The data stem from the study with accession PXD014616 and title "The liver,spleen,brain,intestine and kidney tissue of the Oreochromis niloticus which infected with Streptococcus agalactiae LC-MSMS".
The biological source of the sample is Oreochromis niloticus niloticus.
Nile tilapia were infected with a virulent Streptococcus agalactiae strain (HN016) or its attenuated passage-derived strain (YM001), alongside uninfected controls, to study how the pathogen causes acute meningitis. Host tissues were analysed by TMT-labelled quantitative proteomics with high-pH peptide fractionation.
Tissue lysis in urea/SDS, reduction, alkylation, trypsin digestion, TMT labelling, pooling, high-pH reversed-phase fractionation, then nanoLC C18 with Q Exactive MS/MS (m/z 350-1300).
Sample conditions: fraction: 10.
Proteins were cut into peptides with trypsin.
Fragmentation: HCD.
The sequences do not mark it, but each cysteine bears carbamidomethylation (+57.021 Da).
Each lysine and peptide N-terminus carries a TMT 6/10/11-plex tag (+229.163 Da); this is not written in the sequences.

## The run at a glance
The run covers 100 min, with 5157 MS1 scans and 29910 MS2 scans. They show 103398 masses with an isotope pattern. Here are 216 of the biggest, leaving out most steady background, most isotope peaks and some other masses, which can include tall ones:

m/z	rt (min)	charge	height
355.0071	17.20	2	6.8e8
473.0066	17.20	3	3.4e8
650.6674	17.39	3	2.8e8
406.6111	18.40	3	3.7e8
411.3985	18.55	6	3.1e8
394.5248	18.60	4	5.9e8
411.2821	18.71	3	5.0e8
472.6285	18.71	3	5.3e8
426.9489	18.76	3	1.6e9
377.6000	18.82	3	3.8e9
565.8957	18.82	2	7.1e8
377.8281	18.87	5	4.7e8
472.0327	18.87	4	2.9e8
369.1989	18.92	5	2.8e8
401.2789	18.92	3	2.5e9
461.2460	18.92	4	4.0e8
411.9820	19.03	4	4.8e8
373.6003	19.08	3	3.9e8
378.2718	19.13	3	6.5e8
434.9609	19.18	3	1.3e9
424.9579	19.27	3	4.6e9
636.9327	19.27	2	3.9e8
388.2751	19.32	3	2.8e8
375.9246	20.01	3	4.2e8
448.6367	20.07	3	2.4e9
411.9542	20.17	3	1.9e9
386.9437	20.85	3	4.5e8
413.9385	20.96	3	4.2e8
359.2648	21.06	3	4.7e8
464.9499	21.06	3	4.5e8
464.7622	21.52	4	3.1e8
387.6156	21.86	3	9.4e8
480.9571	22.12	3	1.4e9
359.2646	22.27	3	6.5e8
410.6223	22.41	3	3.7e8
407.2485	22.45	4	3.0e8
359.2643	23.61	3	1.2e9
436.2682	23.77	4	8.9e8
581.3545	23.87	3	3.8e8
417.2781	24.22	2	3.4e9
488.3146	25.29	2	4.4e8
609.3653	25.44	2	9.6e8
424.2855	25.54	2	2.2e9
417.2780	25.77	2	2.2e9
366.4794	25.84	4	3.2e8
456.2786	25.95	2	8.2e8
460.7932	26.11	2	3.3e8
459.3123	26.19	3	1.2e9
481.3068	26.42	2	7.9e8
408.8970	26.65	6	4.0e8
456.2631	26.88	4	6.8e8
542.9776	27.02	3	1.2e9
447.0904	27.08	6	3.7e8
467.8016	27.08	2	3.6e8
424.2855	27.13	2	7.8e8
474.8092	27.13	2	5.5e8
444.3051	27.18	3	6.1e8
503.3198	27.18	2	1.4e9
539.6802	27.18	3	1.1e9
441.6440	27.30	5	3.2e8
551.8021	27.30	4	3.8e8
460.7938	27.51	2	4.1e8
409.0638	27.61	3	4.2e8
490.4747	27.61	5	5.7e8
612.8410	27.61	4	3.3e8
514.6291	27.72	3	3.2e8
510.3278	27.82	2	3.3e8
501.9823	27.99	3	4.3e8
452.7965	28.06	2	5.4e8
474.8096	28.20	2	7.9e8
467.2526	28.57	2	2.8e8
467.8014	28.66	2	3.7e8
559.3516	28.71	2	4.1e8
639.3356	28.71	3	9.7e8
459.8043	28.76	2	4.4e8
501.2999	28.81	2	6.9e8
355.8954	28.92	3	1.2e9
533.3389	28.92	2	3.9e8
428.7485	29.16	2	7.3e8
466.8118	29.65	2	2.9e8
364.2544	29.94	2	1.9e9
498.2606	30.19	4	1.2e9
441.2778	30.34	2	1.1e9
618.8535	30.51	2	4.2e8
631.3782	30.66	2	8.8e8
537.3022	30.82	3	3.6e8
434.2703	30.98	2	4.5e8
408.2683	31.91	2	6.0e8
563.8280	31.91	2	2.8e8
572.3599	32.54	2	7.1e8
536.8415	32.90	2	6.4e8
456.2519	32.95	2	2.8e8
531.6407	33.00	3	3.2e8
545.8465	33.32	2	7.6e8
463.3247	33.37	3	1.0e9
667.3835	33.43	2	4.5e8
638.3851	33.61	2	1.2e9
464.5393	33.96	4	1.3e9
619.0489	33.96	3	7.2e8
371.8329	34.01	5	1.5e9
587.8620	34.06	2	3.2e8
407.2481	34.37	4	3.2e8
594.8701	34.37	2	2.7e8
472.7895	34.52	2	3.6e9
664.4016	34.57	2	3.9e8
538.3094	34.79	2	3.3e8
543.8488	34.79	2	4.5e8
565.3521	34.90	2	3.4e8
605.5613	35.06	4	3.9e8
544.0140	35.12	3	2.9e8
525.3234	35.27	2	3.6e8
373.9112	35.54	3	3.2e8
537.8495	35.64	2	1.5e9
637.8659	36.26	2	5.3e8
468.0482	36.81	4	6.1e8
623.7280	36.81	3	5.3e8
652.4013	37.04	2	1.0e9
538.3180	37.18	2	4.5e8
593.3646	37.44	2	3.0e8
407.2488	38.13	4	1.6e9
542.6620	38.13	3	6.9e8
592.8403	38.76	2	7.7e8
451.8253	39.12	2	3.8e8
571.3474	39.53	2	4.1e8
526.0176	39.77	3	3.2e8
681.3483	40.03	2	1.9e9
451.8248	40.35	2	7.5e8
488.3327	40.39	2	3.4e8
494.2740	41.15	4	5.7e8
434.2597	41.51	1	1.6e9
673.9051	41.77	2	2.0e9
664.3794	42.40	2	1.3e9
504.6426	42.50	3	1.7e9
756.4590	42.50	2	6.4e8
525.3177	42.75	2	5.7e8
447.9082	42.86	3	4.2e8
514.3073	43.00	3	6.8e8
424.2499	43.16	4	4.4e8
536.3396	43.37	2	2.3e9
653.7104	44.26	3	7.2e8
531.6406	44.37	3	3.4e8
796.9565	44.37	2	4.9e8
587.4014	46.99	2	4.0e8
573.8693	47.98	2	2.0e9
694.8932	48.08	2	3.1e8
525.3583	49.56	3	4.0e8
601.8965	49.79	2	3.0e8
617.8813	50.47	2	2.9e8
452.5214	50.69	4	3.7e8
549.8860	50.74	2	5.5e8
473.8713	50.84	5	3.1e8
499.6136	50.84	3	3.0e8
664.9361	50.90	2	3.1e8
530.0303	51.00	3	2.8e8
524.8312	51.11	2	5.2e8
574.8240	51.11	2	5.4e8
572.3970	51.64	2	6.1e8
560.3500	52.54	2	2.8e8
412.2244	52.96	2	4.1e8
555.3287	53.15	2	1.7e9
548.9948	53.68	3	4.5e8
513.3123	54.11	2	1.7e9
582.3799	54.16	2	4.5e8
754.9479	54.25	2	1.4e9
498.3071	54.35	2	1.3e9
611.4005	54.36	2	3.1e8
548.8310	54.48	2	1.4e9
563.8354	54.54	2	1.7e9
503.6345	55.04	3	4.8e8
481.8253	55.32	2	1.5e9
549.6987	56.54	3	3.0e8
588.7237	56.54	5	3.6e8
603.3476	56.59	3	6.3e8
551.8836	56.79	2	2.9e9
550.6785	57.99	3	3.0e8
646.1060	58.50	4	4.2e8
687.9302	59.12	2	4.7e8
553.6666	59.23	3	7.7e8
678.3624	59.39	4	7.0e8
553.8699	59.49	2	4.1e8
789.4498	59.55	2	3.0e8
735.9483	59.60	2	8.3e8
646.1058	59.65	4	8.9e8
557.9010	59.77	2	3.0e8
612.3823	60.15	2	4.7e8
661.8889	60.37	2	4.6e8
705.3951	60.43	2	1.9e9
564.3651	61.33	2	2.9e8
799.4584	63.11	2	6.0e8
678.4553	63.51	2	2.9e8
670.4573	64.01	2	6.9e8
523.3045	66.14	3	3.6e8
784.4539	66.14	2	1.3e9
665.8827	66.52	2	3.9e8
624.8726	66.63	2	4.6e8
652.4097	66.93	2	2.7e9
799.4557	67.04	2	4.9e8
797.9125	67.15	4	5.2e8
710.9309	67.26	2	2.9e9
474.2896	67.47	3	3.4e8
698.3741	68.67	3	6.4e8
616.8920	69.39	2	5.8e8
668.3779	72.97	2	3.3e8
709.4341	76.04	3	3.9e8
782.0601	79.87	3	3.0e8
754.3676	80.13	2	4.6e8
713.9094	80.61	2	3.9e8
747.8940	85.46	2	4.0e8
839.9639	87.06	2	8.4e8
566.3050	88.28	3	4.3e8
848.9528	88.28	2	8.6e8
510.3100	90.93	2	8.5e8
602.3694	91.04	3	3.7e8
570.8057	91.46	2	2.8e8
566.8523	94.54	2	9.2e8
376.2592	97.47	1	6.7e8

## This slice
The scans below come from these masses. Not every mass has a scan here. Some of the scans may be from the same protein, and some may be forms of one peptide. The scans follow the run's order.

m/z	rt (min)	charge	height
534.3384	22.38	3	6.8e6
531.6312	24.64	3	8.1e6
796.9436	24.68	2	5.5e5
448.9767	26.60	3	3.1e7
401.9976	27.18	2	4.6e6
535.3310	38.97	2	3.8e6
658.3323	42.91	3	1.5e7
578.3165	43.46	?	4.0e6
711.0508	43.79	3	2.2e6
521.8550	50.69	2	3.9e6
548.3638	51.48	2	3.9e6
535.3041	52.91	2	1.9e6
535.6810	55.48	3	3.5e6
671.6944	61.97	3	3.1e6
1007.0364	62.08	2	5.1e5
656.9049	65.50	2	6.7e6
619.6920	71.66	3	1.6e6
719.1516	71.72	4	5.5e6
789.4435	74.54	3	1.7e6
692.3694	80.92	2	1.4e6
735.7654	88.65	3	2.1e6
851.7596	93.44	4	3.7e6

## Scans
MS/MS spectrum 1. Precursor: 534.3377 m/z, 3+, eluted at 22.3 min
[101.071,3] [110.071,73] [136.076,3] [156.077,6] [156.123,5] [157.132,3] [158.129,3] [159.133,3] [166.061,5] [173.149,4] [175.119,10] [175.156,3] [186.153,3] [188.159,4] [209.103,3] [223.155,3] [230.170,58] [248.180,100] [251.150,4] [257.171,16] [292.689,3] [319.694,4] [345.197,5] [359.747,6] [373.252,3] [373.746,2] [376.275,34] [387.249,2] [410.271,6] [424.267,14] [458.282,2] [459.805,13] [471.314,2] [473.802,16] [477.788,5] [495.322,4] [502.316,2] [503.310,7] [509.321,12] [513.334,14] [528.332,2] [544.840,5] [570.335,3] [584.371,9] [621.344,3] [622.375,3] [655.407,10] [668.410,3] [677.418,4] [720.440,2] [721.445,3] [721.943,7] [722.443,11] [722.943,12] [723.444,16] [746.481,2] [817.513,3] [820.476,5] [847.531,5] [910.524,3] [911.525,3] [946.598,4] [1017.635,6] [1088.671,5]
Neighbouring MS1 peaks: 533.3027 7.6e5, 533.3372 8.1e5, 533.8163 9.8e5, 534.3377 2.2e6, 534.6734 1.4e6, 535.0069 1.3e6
Ion assignments: none made
Assignment: no peptide assigned

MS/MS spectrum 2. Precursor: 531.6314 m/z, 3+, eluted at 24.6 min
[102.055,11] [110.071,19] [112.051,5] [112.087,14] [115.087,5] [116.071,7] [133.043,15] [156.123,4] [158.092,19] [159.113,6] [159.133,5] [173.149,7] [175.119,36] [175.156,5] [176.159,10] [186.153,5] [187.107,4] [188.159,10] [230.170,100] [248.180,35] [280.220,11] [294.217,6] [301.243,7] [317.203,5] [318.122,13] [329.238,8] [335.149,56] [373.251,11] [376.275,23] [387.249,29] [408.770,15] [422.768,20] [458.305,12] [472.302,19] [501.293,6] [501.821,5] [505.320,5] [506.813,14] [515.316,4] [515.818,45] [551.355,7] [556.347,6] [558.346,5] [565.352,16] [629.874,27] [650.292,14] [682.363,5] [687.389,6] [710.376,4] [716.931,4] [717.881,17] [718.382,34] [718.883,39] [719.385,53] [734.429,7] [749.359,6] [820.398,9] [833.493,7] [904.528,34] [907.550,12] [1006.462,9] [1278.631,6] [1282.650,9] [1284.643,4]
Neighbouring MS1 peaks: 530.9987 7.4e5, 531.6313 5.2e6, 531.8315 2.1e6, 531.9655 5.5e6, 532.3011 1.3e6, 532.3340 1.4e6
Ion assignments: 175.119: y1 +R, 335.149: y2 +C, 650.292: y5 +SVE, 749.359: y6 +V, 820.398: y7 +A, 1006.462: y9 +GE, 294.217: b1^2 +K, 387.249: b3^2 +GE, 422.768: b4^2 +A, 472.302: b5^2 +V, 515.818: b6^2 +S, 565.352: b7^2 +V, 629.874: b8^2 +E, 158.092: y1-NH3, 318.122: y2-NH3, 506.813: b6-H2O^2, 556.347: b7-H2O^2, 102.055: imm. E, 112.087: imm. R-NH3, 133.043: imm. C(cam), 230.170: whole tag
Assignment: KGEAVSVECR
Confidence: 0.99

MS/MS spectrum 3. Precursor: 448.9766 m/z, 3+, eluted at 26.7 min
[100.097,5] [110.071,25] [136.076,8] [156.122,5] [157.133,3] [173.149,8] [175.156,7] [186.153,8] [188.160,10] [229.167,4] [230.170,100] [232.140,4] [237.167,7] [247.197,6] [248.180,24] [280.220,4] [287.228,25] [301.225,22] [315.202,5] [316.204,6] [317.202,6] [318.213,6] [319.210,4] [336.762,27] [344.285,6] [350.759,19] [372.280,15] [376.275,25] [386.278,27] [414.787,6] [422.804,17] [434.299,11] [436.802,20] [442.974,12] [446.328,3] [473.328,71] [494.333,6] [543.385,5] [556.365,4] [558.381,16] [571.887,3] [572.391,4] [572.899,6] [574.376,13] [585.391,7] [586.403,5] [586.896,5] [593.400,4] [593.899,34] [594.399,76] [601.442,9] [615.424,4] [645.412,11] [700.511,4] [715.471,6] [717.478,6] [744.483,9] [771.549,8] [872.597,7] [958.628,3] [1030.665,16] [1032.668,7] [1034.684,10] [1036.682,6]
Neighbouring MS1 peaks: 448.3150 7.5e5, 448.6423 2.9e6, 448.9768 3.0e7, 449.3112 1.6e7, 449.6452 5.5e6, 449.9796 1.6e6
Ion assignments: none made
Assignment: unidentified

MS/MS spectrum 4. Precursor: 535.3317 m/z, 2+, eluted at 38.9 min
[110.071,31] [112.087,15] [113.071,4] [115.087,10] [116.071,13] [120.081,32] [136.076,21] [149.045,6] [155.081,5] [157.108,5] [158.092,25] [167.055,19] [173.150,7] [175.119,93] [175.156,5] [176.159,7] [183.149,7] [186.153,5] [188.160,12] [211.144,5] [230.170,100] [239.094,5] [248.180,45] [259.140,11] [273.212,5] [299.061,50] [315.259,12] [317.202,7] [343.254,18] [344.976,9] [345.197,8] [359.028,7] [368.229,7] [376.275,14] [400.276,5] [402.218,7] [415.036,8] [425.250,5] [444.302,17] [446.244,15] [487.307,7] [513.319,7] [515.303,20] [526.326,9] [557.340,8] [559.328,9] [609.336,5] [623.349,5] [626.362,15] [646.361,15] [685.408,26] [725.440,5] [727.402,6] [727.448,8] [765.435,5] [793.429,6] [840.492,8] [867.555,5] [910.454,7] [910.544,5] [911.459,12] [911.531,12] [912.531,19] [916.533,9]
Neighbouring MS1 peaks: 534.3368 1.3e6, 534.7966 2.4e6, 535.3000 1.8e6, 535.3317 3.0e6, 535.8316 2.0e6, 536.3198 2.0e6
Ion assignments: 175.119: y1 +R, 626.362: y6, 727.402: y7 +T, 343.254: b1 +L, 444.302: b2 +T, 685.408: b5 +PSG, 157.108: y1-H2O, 158.092: y1-NH3, 368.229: y3-NH3, 425.250: y4-NH3, 609.336: y6-NH3, 315.259: a1, 526.326: p-H2O^2, 112.087: imm. R-NH3, 230.170: whole tag
Assignment: LTPSGPLR
Confidence: 0.45

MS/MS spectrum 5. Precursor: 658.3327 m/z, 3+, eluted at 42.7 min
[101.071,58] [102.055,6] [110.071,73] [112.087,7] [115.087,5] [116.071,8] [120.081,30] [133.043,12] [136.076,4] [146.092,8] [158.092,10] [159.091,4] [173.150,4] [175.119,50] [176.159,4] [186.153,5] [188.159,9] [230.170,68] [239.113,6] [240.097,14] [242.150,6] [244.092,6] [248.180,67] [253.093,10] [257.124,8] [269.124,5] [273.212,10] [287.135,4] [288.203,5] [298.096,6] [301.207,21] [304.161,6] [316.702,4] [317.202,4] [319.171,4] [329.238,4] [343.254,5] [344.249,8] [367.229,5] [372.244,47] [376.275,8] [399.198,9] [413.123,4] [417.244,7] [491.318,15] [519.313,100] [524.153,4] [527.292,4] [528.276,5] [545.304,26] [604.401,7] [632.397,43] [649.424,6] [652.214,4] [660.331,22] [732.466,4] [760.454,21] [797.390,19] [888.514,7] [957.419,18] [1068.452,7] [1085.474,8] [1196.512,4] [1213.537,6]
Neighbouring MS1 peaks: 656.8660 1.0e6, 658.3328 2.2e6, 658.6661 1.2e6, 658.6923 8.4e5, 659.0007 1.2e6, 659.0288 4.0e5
Ion assignments: 175.119: y1 +R, 304.161: y2 +E, 417.244: y3 +L, 545.304: y4 +Q, 660.331: y5 +D, 797.390: y6 +H, 399.198: y6^2, 957.419: y7 +C, 1085.474: y8 +Q, 1213.537: y9 +Q, 301.207: b1 +A, 372.244: b2 +A, 519.313: b3 +F, 632.397: b4 +L, 760.454: b5 +Q, 888.514: b6 +Q, 158.092: y1-NH3, 287.135: y2-NH3, 527.292: y4-H2O, 528.276: y4-NH3, 1068.452: y8-NH3, 1196.512: y9-NH3, 273.212: a1, 344.249: a2, 491.318: a3, 604.401: a4, 242.150: internal LQ, 244.092: internal DQ, 253.093: internal HD, 257.124: internal QQ, 298.096: internal CH, 413.123: internal CHD, 101.071: imm. Q, 102.055: imm. E, 110.071: imm. H, 112.087: imm. R-NH3, 120.081: imm. F, 133.043: imm. C(cam), 230.170: whole tag
Assignment: AAFLQQQCHDQLER
Confidence: 0.75

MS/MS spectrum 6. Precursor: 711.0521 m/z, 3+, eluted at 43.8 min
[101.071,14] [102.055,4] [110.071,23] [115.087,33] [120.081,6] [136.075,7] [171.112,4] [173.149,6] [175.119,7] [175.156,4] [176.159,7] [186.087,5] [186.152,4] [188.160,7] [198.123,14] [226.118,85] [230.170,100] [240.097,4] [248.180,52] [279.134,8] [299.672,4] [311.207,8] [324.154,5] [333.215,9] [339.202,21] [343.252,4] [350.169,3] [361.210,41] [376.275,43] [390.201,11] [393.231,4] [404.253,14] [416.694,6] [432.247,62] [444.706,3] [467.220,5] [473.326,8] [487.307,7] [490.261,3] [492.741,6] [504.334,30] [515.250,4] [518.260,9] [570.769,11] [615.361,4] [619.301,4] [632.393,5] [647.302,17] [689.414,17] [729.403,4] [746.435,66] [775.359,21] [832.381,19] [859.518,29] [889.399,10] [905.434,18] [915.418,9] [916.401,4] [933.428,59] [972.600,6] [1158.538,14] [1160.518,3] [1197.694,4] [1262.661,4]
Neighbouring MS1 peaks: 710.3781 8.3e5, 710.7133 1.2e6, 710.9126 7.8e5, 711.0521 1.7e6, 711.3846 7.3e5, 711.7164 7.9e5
Ion assignments: 376.275: y1 +K, 504.334: y2 +Q, 632.393: y3 +Q, 689.414: y4 +G, 746.435: y5 +G, 859.518: y6 +L, 972.600: y7 +I, 390.201: b1 +C, 518.260: b2 +Q, 647.302: b3 +E, 775.359: b4 +Q, 832.381: b5 +G, 933.428: b6 +T, 1158.538: b8 +PQ, 487.307: y2-NH3, 615.361: y3-NH3, 729.403: y5-NH3, 915.418: b6-H2O, 916.401: b6-NH3, 490.261: a2, 619.301: a3, 905.434: a6, 339.202: internal PQI, 101.071: imm. Q, 102.055: imm. E, 230.170: whole tag
Assignment: CQEQGTPQILGGQQK picked at isotope +1
Confidence: 0.99

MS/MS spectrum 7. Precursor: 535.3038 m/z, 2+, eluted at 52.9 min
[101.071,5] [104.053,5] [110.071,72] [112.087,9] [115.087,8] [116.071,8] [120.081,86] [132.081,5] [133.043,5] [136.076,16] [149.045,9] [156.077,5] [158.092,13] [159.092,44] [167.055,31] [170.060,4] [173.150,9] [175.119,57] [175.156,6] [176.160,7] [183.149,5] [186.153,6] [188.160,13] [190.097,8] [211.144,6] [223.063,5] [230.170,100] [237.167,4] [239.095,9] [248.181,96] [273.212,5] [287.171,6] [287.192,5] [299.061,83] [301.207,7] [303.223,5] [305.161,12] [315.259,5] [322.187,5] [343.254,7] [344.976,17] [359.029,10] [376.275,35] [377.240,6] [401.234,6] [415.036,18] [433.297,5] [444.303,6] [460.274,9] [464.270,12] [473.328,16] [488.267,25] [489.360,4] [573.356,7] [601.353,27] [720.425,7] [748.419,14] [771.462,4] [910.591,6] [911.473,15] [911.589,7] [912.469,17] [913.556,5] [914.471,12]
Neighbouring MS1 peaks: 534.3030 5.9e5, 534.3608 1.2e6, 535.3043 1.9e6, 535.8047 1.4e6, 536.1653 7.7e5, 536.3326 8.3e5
Ion assignments: 175.119: y1 +R, 322.187: y2 +F, 287.192: b1 +G, 401.234: b2 +N, 488.267: b3 +S, 601.353: b4 +L, 748.419: b5 +F, 158.092: y1-NH3, 305.161: y2-NH3, 460.274: a3, 573.356: a4, 720.425: a5, 112.087: imm. R-NH3, 120.081: imm. F, 230.170: whole tag
Assignment: GNSLFFR
Confidence: 0.80

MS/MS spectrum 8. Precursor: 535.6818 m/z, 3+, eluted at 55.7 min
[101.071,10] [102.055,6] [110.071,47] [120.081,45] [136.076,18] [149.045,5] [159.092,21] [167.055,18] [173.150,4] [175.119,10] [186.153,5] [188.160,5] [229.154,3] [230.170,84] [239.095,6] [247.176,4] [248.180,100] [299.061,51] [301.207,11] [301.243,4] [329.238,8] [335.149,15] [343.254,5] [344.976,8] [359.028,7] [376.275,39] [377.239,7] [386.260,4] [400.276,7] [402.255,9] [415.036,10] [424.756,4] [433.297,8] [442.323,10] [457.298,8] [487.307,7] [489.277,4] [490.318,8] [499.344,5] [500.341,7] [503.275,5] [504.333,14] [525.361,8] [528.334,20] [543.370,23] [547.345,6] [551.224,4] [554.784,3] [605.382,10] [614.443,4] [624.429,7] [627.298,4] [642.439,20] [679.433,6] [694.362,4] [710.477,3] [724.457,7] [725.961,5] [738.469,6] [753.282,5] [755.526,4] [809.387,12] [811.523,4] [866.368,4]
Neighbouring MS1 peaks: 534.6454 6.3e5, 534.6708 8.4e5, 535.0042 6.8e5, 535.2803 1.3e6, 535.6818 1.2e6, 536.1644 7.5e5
Ion assignments: none made
Assignment: no confident match

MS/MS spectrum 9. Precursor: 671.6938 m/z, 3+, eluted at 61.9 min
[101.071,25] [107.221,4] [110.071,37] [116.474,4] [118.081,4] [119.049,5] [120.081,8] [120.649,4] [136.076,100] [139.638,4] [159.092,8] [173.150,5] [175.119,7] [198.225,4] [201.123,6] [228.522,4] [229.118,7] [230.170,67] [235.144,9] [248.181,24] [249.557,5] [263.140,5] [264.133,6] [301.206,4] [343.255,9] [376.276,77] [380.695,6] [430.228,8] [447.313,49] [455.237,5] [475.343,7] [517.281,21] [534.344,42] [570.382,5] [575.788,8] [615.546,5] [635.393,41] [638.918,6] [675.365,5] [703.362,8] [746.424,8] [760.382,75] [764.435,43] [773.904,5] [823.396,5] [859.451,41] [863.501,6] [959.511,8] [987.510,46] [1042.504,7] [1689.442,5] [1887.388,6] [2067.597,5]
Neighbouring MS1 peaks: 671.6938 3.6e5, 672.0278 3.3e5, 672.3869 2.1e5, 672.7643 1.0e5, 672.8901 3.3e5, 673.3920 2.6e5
Ion assignments: 376.276: y1 +K, 447.313: y2 +A, 534.344: y3 +S, 635.393: y4 +T, 764.435: y5 +E, 863.501: y6 +V, 301.206: b1 +A, 517.281: b3 +SE, 703.362: b4 +W, 760.382: b5 +G, 859.451: b6 +V, 987.510: b7 +Q, 746.424: y5-H2O, 675.365: a4, 959.511: a7, 201.123: internal VE-CO, 229.118: internal VE, 235.144: internal YV-CO, 263.140: internal YV, 101.071: imm. Q, 136.076: imm. Y, 159.092: imm. W, 230.170: whole tag
Assignment: ASEWGVQYVETSAK
Confidence: 0.99

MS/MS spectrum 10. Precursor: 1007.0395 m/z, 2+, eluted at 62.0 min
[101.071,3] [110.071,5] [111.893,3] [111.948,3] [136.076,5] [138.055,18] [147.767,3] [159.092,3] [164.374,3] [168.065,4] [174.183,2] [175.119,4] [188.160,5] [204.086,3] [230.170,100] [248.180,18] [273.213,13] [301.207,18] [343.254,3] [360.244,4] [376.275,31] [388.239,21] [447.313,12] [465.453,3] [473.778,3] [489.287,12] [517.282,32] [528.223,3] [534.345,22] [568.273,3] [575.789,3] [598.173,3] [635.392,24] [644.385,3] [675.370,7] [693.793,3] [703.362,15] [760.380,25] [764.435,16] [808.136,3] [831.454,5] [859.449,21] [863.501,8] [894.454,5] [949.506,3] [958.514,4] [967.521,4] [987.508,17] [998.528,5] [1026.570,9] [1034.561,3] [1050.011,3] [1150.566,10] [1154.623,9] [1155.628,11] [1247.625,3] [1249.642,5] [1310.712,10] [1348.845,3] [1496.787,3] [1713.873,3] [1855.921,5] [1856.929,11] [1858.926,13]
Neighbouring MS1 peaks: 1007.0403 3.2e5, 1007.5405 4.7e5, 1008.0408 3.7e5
The same neutral mass as scan 9, at another charge and at about the same time. The peaks in common include that scan's b6, b7, y1, y2, y3, y4, y5 and y6.
Ion assignments: 376.275: y1 +K, 447.313: y2 +A, 534.345: y3 +S, 635.392: y4 +T, 764.435: y5 +E, 863.501: y6 +V, 1026.570: y7 +Y, 1154.623: y8 +Q, 1310.712: y10 +GV, 1496.787: y11 +W, 301.207: b1 +A, 388.239: b2 +S, 517.282: b3 +E, 703.362: b4 +W, 760.380: b5 +G, 859.449: b6 +V, 987.508: b7 +Q, 1150.566: b8 +Y, 1249.642: b9 +V, 273.213: a1, 360.244: a2, 489.287: a3, 675.370: a4, 831.454: a6, 998.528: p-NH3^2, 101.071: imm. Q, 136.076: imm. Y, 159.092: imm. W, 230.170: whole tag, 1155.628: y8 iso1
Assignment: ASEWGVQYVETSAK
Confidence: 0.99

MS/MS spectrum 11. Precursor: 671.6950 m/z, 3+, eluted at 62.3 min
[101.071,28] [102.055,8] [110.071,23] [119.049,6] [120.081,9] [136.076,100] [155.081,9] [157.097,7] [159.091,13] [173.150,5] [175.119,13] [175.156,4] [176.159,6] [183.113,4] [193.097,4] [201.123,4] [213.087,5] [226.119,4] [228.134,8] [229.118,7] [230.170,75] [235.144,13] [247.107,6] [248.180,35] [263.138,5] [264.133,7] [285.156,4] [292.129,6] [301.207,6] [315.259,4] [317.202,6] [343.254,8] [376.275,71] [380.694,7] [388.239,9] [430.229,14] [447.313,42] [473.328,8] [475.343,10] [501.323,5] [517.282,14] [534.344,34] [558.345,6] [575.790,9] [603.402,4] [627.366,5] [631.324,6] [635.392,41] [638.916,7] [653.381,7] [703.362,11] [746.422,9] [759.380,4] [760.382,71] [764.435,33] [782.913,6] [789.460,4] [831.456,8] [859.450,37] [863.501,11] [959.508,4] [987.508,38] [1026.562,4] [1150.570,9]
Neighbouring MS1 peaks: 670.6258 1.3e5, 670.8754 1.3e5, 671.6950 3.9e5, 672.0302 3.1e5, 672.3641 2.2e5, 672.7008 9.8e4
Same neutral mass as scan 10, in a different charge state and at about the same time. Shared peaks include scan 10's b8, y1, y2, y3, y4, y5, y6 and y7.
Ion assignments: 376.275: y1 +K, 447.313: y2 +A, 534.344: y3 +S, 635.392: y4 +T, 764.435: y5 +E, 863.501: y6 +V, 1026.562: y7 +Y, 301.207: b1 +A, 388.239: b2 +S, 517.282: b3 +E, 703.362: b4 +W, 760.382: b5 +G, 859.450: b6 +V, 987.508: b7 +Q, 1150.570: b8 +Y, 746.422: y5-H2O, 831.456: a6, 959.508: a7, 157.097: internal GV, 201.123: internal VE-CO, 228.134: internal VQ, 229.118: internal VE, 235.144: internal YV-CO, 263.138: internal YV, 264.133: internal QY-CO, 285.156: internal GVQ, 292.129: internal QY, 101.071: imm. Q, 102.055: imm. E, 136.076: imm. Y, 159.091: imm. W, 230.170: whole tag
Assignment: ASEWGVQYVETSAK
Confidence: 0.99

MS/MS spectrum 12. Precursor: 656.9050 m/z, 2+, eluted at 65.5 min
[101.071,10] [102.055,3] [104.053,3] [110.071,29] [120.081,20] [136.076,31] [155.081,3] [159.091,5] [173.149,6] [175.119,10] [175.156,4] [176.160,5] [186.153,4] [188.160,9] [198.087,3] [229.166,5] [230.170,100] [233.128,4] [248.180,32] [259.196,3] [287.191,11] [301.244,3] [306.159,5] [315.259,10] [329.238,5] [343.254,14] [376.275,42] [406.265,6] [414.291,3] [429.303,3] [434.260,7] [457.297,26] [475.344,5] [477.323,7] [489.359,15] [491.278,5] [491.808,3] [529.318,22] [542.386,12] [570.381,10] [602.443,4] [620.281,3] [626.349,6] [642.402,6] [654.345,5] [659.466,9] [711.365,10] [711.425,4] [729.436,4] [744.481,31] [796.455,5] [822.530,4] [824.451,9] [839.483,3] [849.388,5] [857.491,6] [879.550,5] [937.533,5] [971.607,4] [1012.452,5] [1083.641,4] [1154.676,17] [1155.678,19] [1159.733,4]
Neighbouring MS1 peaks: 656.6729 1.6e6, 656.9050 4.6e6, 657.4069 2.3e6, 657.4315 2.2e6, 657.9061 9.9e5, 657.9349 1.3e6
Ion assignments: 376.275: y1 +K, 489.359: y2 +L, 602.443: y3 +I, 659.466: y4 +G, 822.530: y5 +Y, 879.550: y6 +G, 287.191: b1 +G, 434.260: b2 +F, 491.278: b3 +G, 654.345: b4 +Y, 711.365: b5 +G, 824.451: b6 +I, 937.533: b7 +L, 259.196: a1, 406.265: a2, 626.349: a4, 796.455: a6, 120.081: imm. F, 136.076: imm. Y, 230.170: whole tag
Assignment: GFGYGILK
Confidence: 0.99

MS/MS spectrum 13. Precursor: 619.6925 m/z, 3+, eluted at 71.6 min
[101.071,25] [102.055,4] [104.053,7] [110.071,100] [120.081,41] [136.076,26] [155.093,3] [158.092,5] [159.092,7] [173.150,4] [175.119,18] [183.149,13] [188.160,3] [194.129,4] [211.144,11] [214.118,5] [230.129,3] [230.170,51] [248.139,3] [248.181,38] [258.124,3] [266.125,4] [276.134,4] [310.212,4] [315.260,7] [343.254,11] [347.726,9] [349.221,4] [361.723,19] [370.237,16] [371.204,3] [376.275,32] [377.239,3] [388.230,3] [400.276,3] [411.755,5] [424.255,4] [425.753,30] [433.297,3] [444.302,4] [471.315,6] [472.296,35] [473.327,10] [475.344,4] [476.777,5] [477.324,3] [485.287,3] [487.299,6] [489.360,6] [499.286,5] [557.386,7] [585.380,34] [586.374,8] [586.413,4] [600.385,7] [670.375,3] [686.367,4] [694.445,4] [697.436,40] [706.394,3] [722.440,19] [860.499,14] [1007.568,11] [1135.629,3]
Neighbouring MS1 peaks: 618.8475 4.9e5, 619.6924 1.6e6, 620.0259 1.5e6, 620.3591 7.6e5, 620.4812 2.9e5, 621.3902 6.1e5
Ion assignments: 175.119: y1 +R, 388.230: y3 +NV, 487.299: y4 +V, 600.385: y5 +L, 697.436: y6 +P, 349.221: y6^2, 860.499: y7 +Y, 1007.568: y8 +F, 1135.629: y9 +Q, 343.254: b1 +L, 472.296: b2 +E, 585.380: b3 +I, 722.440: b4 +H, 361.723: b4^2, 425.753: b5^2 +Q, 499.286: b6^2 +F, 158.092: y1-NH3, 371.204: y3-NH3, 315.260: a1, 444.302: a2, 557.386: a3, 694.445: a4, 183.149: internal PL-CO, 211.144: internal PL, 214.118: internal VN, 248.139: internal QF-CO, 266.125: internal HQ, 276.134: internal QF, 310.212: internal PLV, 424.255: internal PLVN, 101.071: imm. Q, 102.055: imm. E, 110.071: imm. H, 120.081: imm. F, 136.076: imm. Y, 230.170: whole tag
Assignment: LEIHQFYPLVNVR
Confidence: 0.99

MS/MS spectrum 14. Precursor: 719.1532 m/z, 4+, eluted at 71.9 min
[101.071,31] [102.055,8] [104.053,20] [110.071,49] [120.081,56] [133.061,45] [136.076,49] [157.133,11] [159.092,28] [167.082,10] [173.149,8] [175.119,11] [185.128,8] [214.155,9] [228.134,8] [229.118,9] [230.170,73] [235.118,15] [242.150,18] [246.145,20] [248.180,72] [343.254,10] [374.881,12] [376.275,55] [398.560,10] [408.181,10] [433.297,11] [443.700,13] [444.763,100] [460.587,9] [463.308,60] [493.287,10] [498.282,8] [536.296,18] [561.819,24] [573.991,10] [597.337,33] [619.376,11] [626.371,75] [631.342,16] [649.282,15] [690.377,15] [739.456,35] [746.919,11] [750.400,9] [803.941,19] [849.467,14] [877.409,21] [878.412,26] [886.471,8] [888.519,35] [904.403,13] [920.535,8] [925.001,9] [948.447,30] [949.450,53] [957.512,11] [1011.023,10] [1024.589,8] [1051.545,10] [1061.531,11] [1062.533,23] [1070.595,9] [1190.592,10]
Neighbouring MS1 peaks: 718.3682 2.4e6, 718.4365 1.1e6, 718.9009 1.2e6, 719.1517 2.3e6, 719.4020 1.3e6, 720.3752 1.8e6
Ion assignments: none made
Assignment: no confident match

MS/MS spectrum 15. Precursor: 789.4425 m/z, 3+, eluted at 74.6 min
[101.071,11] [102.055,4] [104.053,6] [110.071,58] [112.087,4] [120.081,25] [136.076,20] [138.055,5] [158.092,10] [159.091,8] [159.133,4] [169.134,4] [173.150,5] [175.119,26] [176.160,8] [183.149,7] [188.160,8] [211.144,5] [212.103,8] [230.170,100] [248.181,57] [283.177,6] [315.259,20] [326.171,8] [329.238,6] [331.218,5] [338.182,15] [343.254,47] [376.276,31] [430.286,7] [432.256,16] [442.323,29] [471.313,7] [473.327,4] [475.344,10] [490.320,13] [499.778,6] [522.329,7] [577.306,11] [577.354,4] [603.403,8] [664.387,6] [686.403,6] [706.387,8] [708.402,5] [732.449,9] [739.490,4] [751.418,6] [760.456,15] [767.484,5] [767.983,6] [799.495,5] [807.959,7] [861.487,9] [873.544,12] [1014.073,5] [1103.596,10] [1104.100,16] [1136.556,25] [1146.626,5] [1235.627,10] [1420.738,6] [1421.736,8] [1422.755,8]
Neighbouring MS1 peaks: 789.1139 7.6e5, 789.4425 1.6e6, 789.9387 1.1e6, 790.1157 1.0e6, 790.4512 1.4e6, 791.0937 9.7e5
Ion assignments: 175.119: y1 +R, 338.182: y2 +Y, 577.306: y7^2, 343.254: b1 +L, 471.313: b2 +Q, 686.403: b4 +SQ, 799.495: b5 +L, 1014.073: b14^2, 158.092: y1-NH3, 315.259: a1, 101.071: imm. Q, 102.055: imm. E, 112.087: imm. R-NH3, 136.076: imm. Y, 230.170: whole tag
Assignment: LQSQLLALDKEAEEYR picked at isotope +2
Confidence: 0.75

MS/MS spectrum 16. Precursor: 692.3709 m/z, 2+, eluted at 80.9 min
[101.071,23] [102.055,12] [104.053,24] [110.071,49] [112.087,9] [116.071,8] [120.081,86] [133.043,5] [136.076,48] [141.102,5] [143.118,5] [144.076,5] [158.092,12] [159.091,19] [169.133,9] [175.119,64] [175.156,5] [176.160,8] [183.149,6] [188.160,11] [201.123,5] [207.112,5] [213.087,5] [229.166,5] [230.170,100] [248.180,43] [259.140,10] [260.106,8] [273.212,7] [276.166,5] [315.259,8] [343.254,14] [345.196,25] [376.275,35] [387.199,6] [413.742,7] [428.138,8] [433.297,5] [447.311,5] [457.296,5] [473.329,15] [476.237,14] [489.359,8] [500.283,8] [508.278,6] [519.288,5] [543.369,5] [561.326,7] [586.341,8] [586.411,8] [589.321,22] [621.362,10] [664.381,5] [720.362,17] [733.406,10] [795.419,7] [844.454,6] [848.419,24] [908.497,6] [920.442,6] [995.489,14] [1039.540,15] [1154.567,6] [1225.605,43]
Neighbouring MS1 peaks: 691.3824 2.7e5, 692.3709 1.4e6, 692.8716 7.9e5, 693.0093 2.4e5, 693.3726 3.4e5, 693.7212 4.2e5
Ion assignments: 175.119: y1 +R, 276.166: y2 +T, 664.381: y5 +QFI, 795.419: y6 +M, 908.497: y7 +I, 1039.540: y8 +M, 345.196: b1 +D, 476.237: b2 +M, 589.321: b3 +I, 720.362: b4 +M, 848.419: b5 +Q, 995.489: b6 +F, 158.092: y1-NH3, 259.140: y2-NH3, 519.288: y4-NH3, 561.326: a3, 101.071: imm. Q, 104.053: imm. M, 112.087: imm. R-NH3, 120.081: imm. F, 230.170: whole tag
Assignment: DMIMQFITR
Confidence: 0.99

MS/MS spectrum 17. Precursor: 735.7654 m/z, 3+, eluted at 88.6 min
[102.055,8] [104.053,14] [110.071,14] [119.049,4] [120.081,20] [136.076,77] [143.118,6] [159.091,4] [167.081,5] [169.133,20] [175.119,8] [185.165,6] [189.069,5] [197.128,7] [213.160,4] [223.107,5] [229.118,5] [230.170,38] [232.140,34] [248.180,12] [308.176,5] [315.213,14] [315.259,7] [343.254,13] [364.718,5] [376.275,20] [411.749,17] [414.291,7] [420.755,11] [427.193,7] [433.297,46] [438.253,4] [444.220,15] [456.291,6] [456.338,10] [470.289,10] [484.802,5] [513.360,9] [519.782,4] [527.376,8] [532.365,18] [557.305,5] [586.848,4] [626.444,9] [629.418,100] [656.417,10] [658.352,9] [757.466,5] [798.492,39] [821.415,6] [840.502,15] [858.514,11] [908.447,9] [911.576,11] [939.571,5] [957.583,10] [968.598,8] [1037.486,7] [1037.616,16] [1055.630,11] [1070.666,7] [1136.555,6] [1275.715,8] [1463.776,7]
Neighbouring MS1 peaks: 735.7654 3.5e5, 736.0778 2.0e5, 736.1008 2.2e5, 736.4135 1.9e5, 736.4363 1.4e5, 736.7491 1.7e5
Ion assignments: 376.275: y1 +K, 433.297: y2 +G, 532.365: y3 +V, 629.418: y4 +P, 315.213: y4^2, 343.254: b1 +I, 456.338: b2 +L, 513.360: b3 +G, 626.444: b4 +L, 798.492: b6 +GD, 911.576: b7 +L, 968.598: b8 +G, 1055.630: b9 +S, 1275.715: b11 +YG, 1463.776: b13 +MG, 1037.616: b9-H2O, 315.259: a1, 169.133: internal PV-CO, 189.069: internal GM, 197.128: internal PV, 229.118: internal DL, 104.053: imm. M, 136.076: imm. Y, 230.170: whole tag
Assignment: ILGLGDLGSYGMGIPVGK
Confidence: 0.99
Further peaks fit a co-eluting peptide: LALETTVLVESYTLPDGR [z=3] - 175.119: y1, 232.140: y2, 414.291: b2, 444.220: y4, 527.376: b3, 557.305: y5, 656.417: b4, 658.352: y6, 757.466: b5, 821.415: y7, 858.514: b6, 908.447: y8, 957.583: b7, 1037.486: y9, 1070.666: b8, 1136.555: y10

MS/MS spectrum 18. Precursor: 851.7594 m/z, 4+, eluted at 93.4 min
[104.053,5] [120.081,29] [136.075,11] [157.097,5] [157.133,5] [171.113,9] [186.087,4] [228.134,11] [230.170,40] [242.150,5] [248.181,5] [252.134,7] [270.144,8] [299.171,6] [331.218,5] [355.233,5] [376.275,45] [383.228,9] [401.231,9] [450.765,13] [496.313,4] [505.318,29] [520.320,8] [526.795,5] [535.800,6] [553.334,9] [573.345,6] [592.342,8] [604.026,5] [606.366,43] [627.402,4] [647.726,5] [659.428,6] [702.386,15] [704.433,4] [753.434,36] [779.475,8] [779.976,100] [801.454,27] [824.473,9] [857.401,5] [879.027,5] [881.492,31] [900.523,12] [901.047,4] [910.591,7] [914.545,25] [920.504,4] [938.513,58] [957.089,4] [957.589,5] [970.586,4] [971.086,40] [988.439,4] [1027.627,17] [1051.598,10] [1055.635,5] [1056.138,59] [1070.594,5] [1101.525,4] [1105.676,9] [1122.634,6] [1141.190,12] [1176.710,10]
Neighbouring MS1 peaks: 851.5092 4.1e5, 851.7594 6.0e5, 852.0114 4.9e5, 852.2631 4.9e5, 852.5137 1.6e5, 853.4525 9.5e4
Ion assignments: 376.275: y1 +K, 505.318: y2 +E, 606.366: y3 +T, 753.434: y4 +F, 824.473: y5 +A, 881.492: y6 +G, 938.513: y7 +G, 1051.598: y8 +I, 1122.634: y9 +A, 331.218: b1 +T, 573.345: b3 +LE, 702.386: b4 +E, 801.454: b5 +V, 900.523: b6 +V, 779.976: b10^2, 879.027: b12^2 +PT, 914.545: b13^2 +A, 971.086: b14^2 +I, 1027.627: b15^2 +I, 1056.138: b16^2 +G, 1105.676: b17^2 +V, 1141.190: b18^2 +A, 1176.710: b19^2 +A, 920.504: y7-H2O, 1070.594: b8-H2O, 157.097: internal GV, 171.113: internal IG, 186.087: internal GGA, 228.134: internal GVA, 242.150: internal VAA, 252.134: internal PTA-H2O, 270.144: internal PTA, 299.171: internal GVAA, 355.233: internal AIIG, 383.228: internal PTAI, 496.313: internal PTAII, 553.334: internal PTAIIG, 627.402: internal KPTA, 659.428: internal STIK, 120.081: imm. F, 230.170: whole tag
Assignment: TLEEVVSTIKPTAIIGVAAIGGAFTEK picked at isotope +1
Confidence: 0.99

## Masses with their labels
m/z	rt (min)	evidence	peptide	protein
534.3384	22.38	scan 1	unassigned	-
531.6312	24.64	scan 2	KGEAVSVECR	Basement membrane-specific heparan sulfate proteoglycan core protein (I3KHI2)
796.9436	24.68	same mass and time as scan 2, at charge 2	KGEAVSVECR	Basement membrane-specific heparan sulfate proteoglycan core protein (I3KHI2)
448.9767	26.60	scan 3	unassigned	-
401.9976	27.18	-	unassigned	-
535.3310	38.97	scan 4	LTPSGPLR (only a guess)	Basement membrane-specific heparan sulfate proteoglycan core protein (I3KHI2), if the peptide is right
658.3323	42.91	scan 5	AAFLQQQCHDQLER (uncertain)	-
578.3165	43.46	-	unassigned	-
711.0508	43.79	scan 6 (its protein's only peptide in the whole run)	CQEQGTPQILGGQQK picked at isotope +1	MTCH2 (rests on one peptide)
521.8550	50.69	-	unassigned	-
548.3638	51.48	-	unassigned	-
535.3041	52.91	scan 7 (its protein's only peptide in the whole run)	GNSLFFR (uncertain)	MTCH2, if the peptide is right (rests on one peptide)
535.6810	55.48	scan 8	unassigned	-
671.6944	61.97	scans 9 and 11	ASEWGVQYVETSAK	small monomeric GTPase (I3J6P2)
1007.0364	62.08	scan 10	ASEWGVQYVETSAK	small monomeric GTPase (I3J6P2)
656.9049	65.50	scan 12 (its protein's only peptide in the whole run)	GFGYGILK	vdac3 (rests on one peptide)
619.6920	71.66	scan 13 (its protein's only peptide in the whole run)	LEIHQFYPLVNVR	FZ domain-containing protein (A0A669BFD7) (rests on one peptide)
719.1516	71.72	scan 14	unassigned	-
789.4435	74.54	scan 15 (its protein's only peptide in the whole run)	LQSQLLALDKEAEEYR picked at isotope +2 (uncertain)	dnm3b, if the peptide is right (rests on one peptide)
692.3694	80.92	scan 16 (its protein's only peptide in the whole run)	DMIMQFITR	dnm3b (rests on one peptide)
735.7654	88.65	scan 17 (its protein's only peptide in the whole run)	ILGLGDLGSYGMGIPVGK	ME3 (rests on one peptide)
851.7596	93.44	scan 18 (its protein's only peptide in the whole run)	TLEEVVSTIKPTAIIGVAAIGGAFTEK picked at isotope +1	ME3 (rests on one peptide)

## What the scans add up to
- Scans 17 and 18: 2 peptides of Malic enzyme (ME3, A0A669ERY0). These scans cover residues 217-234 and 422-448 of its 628 residues.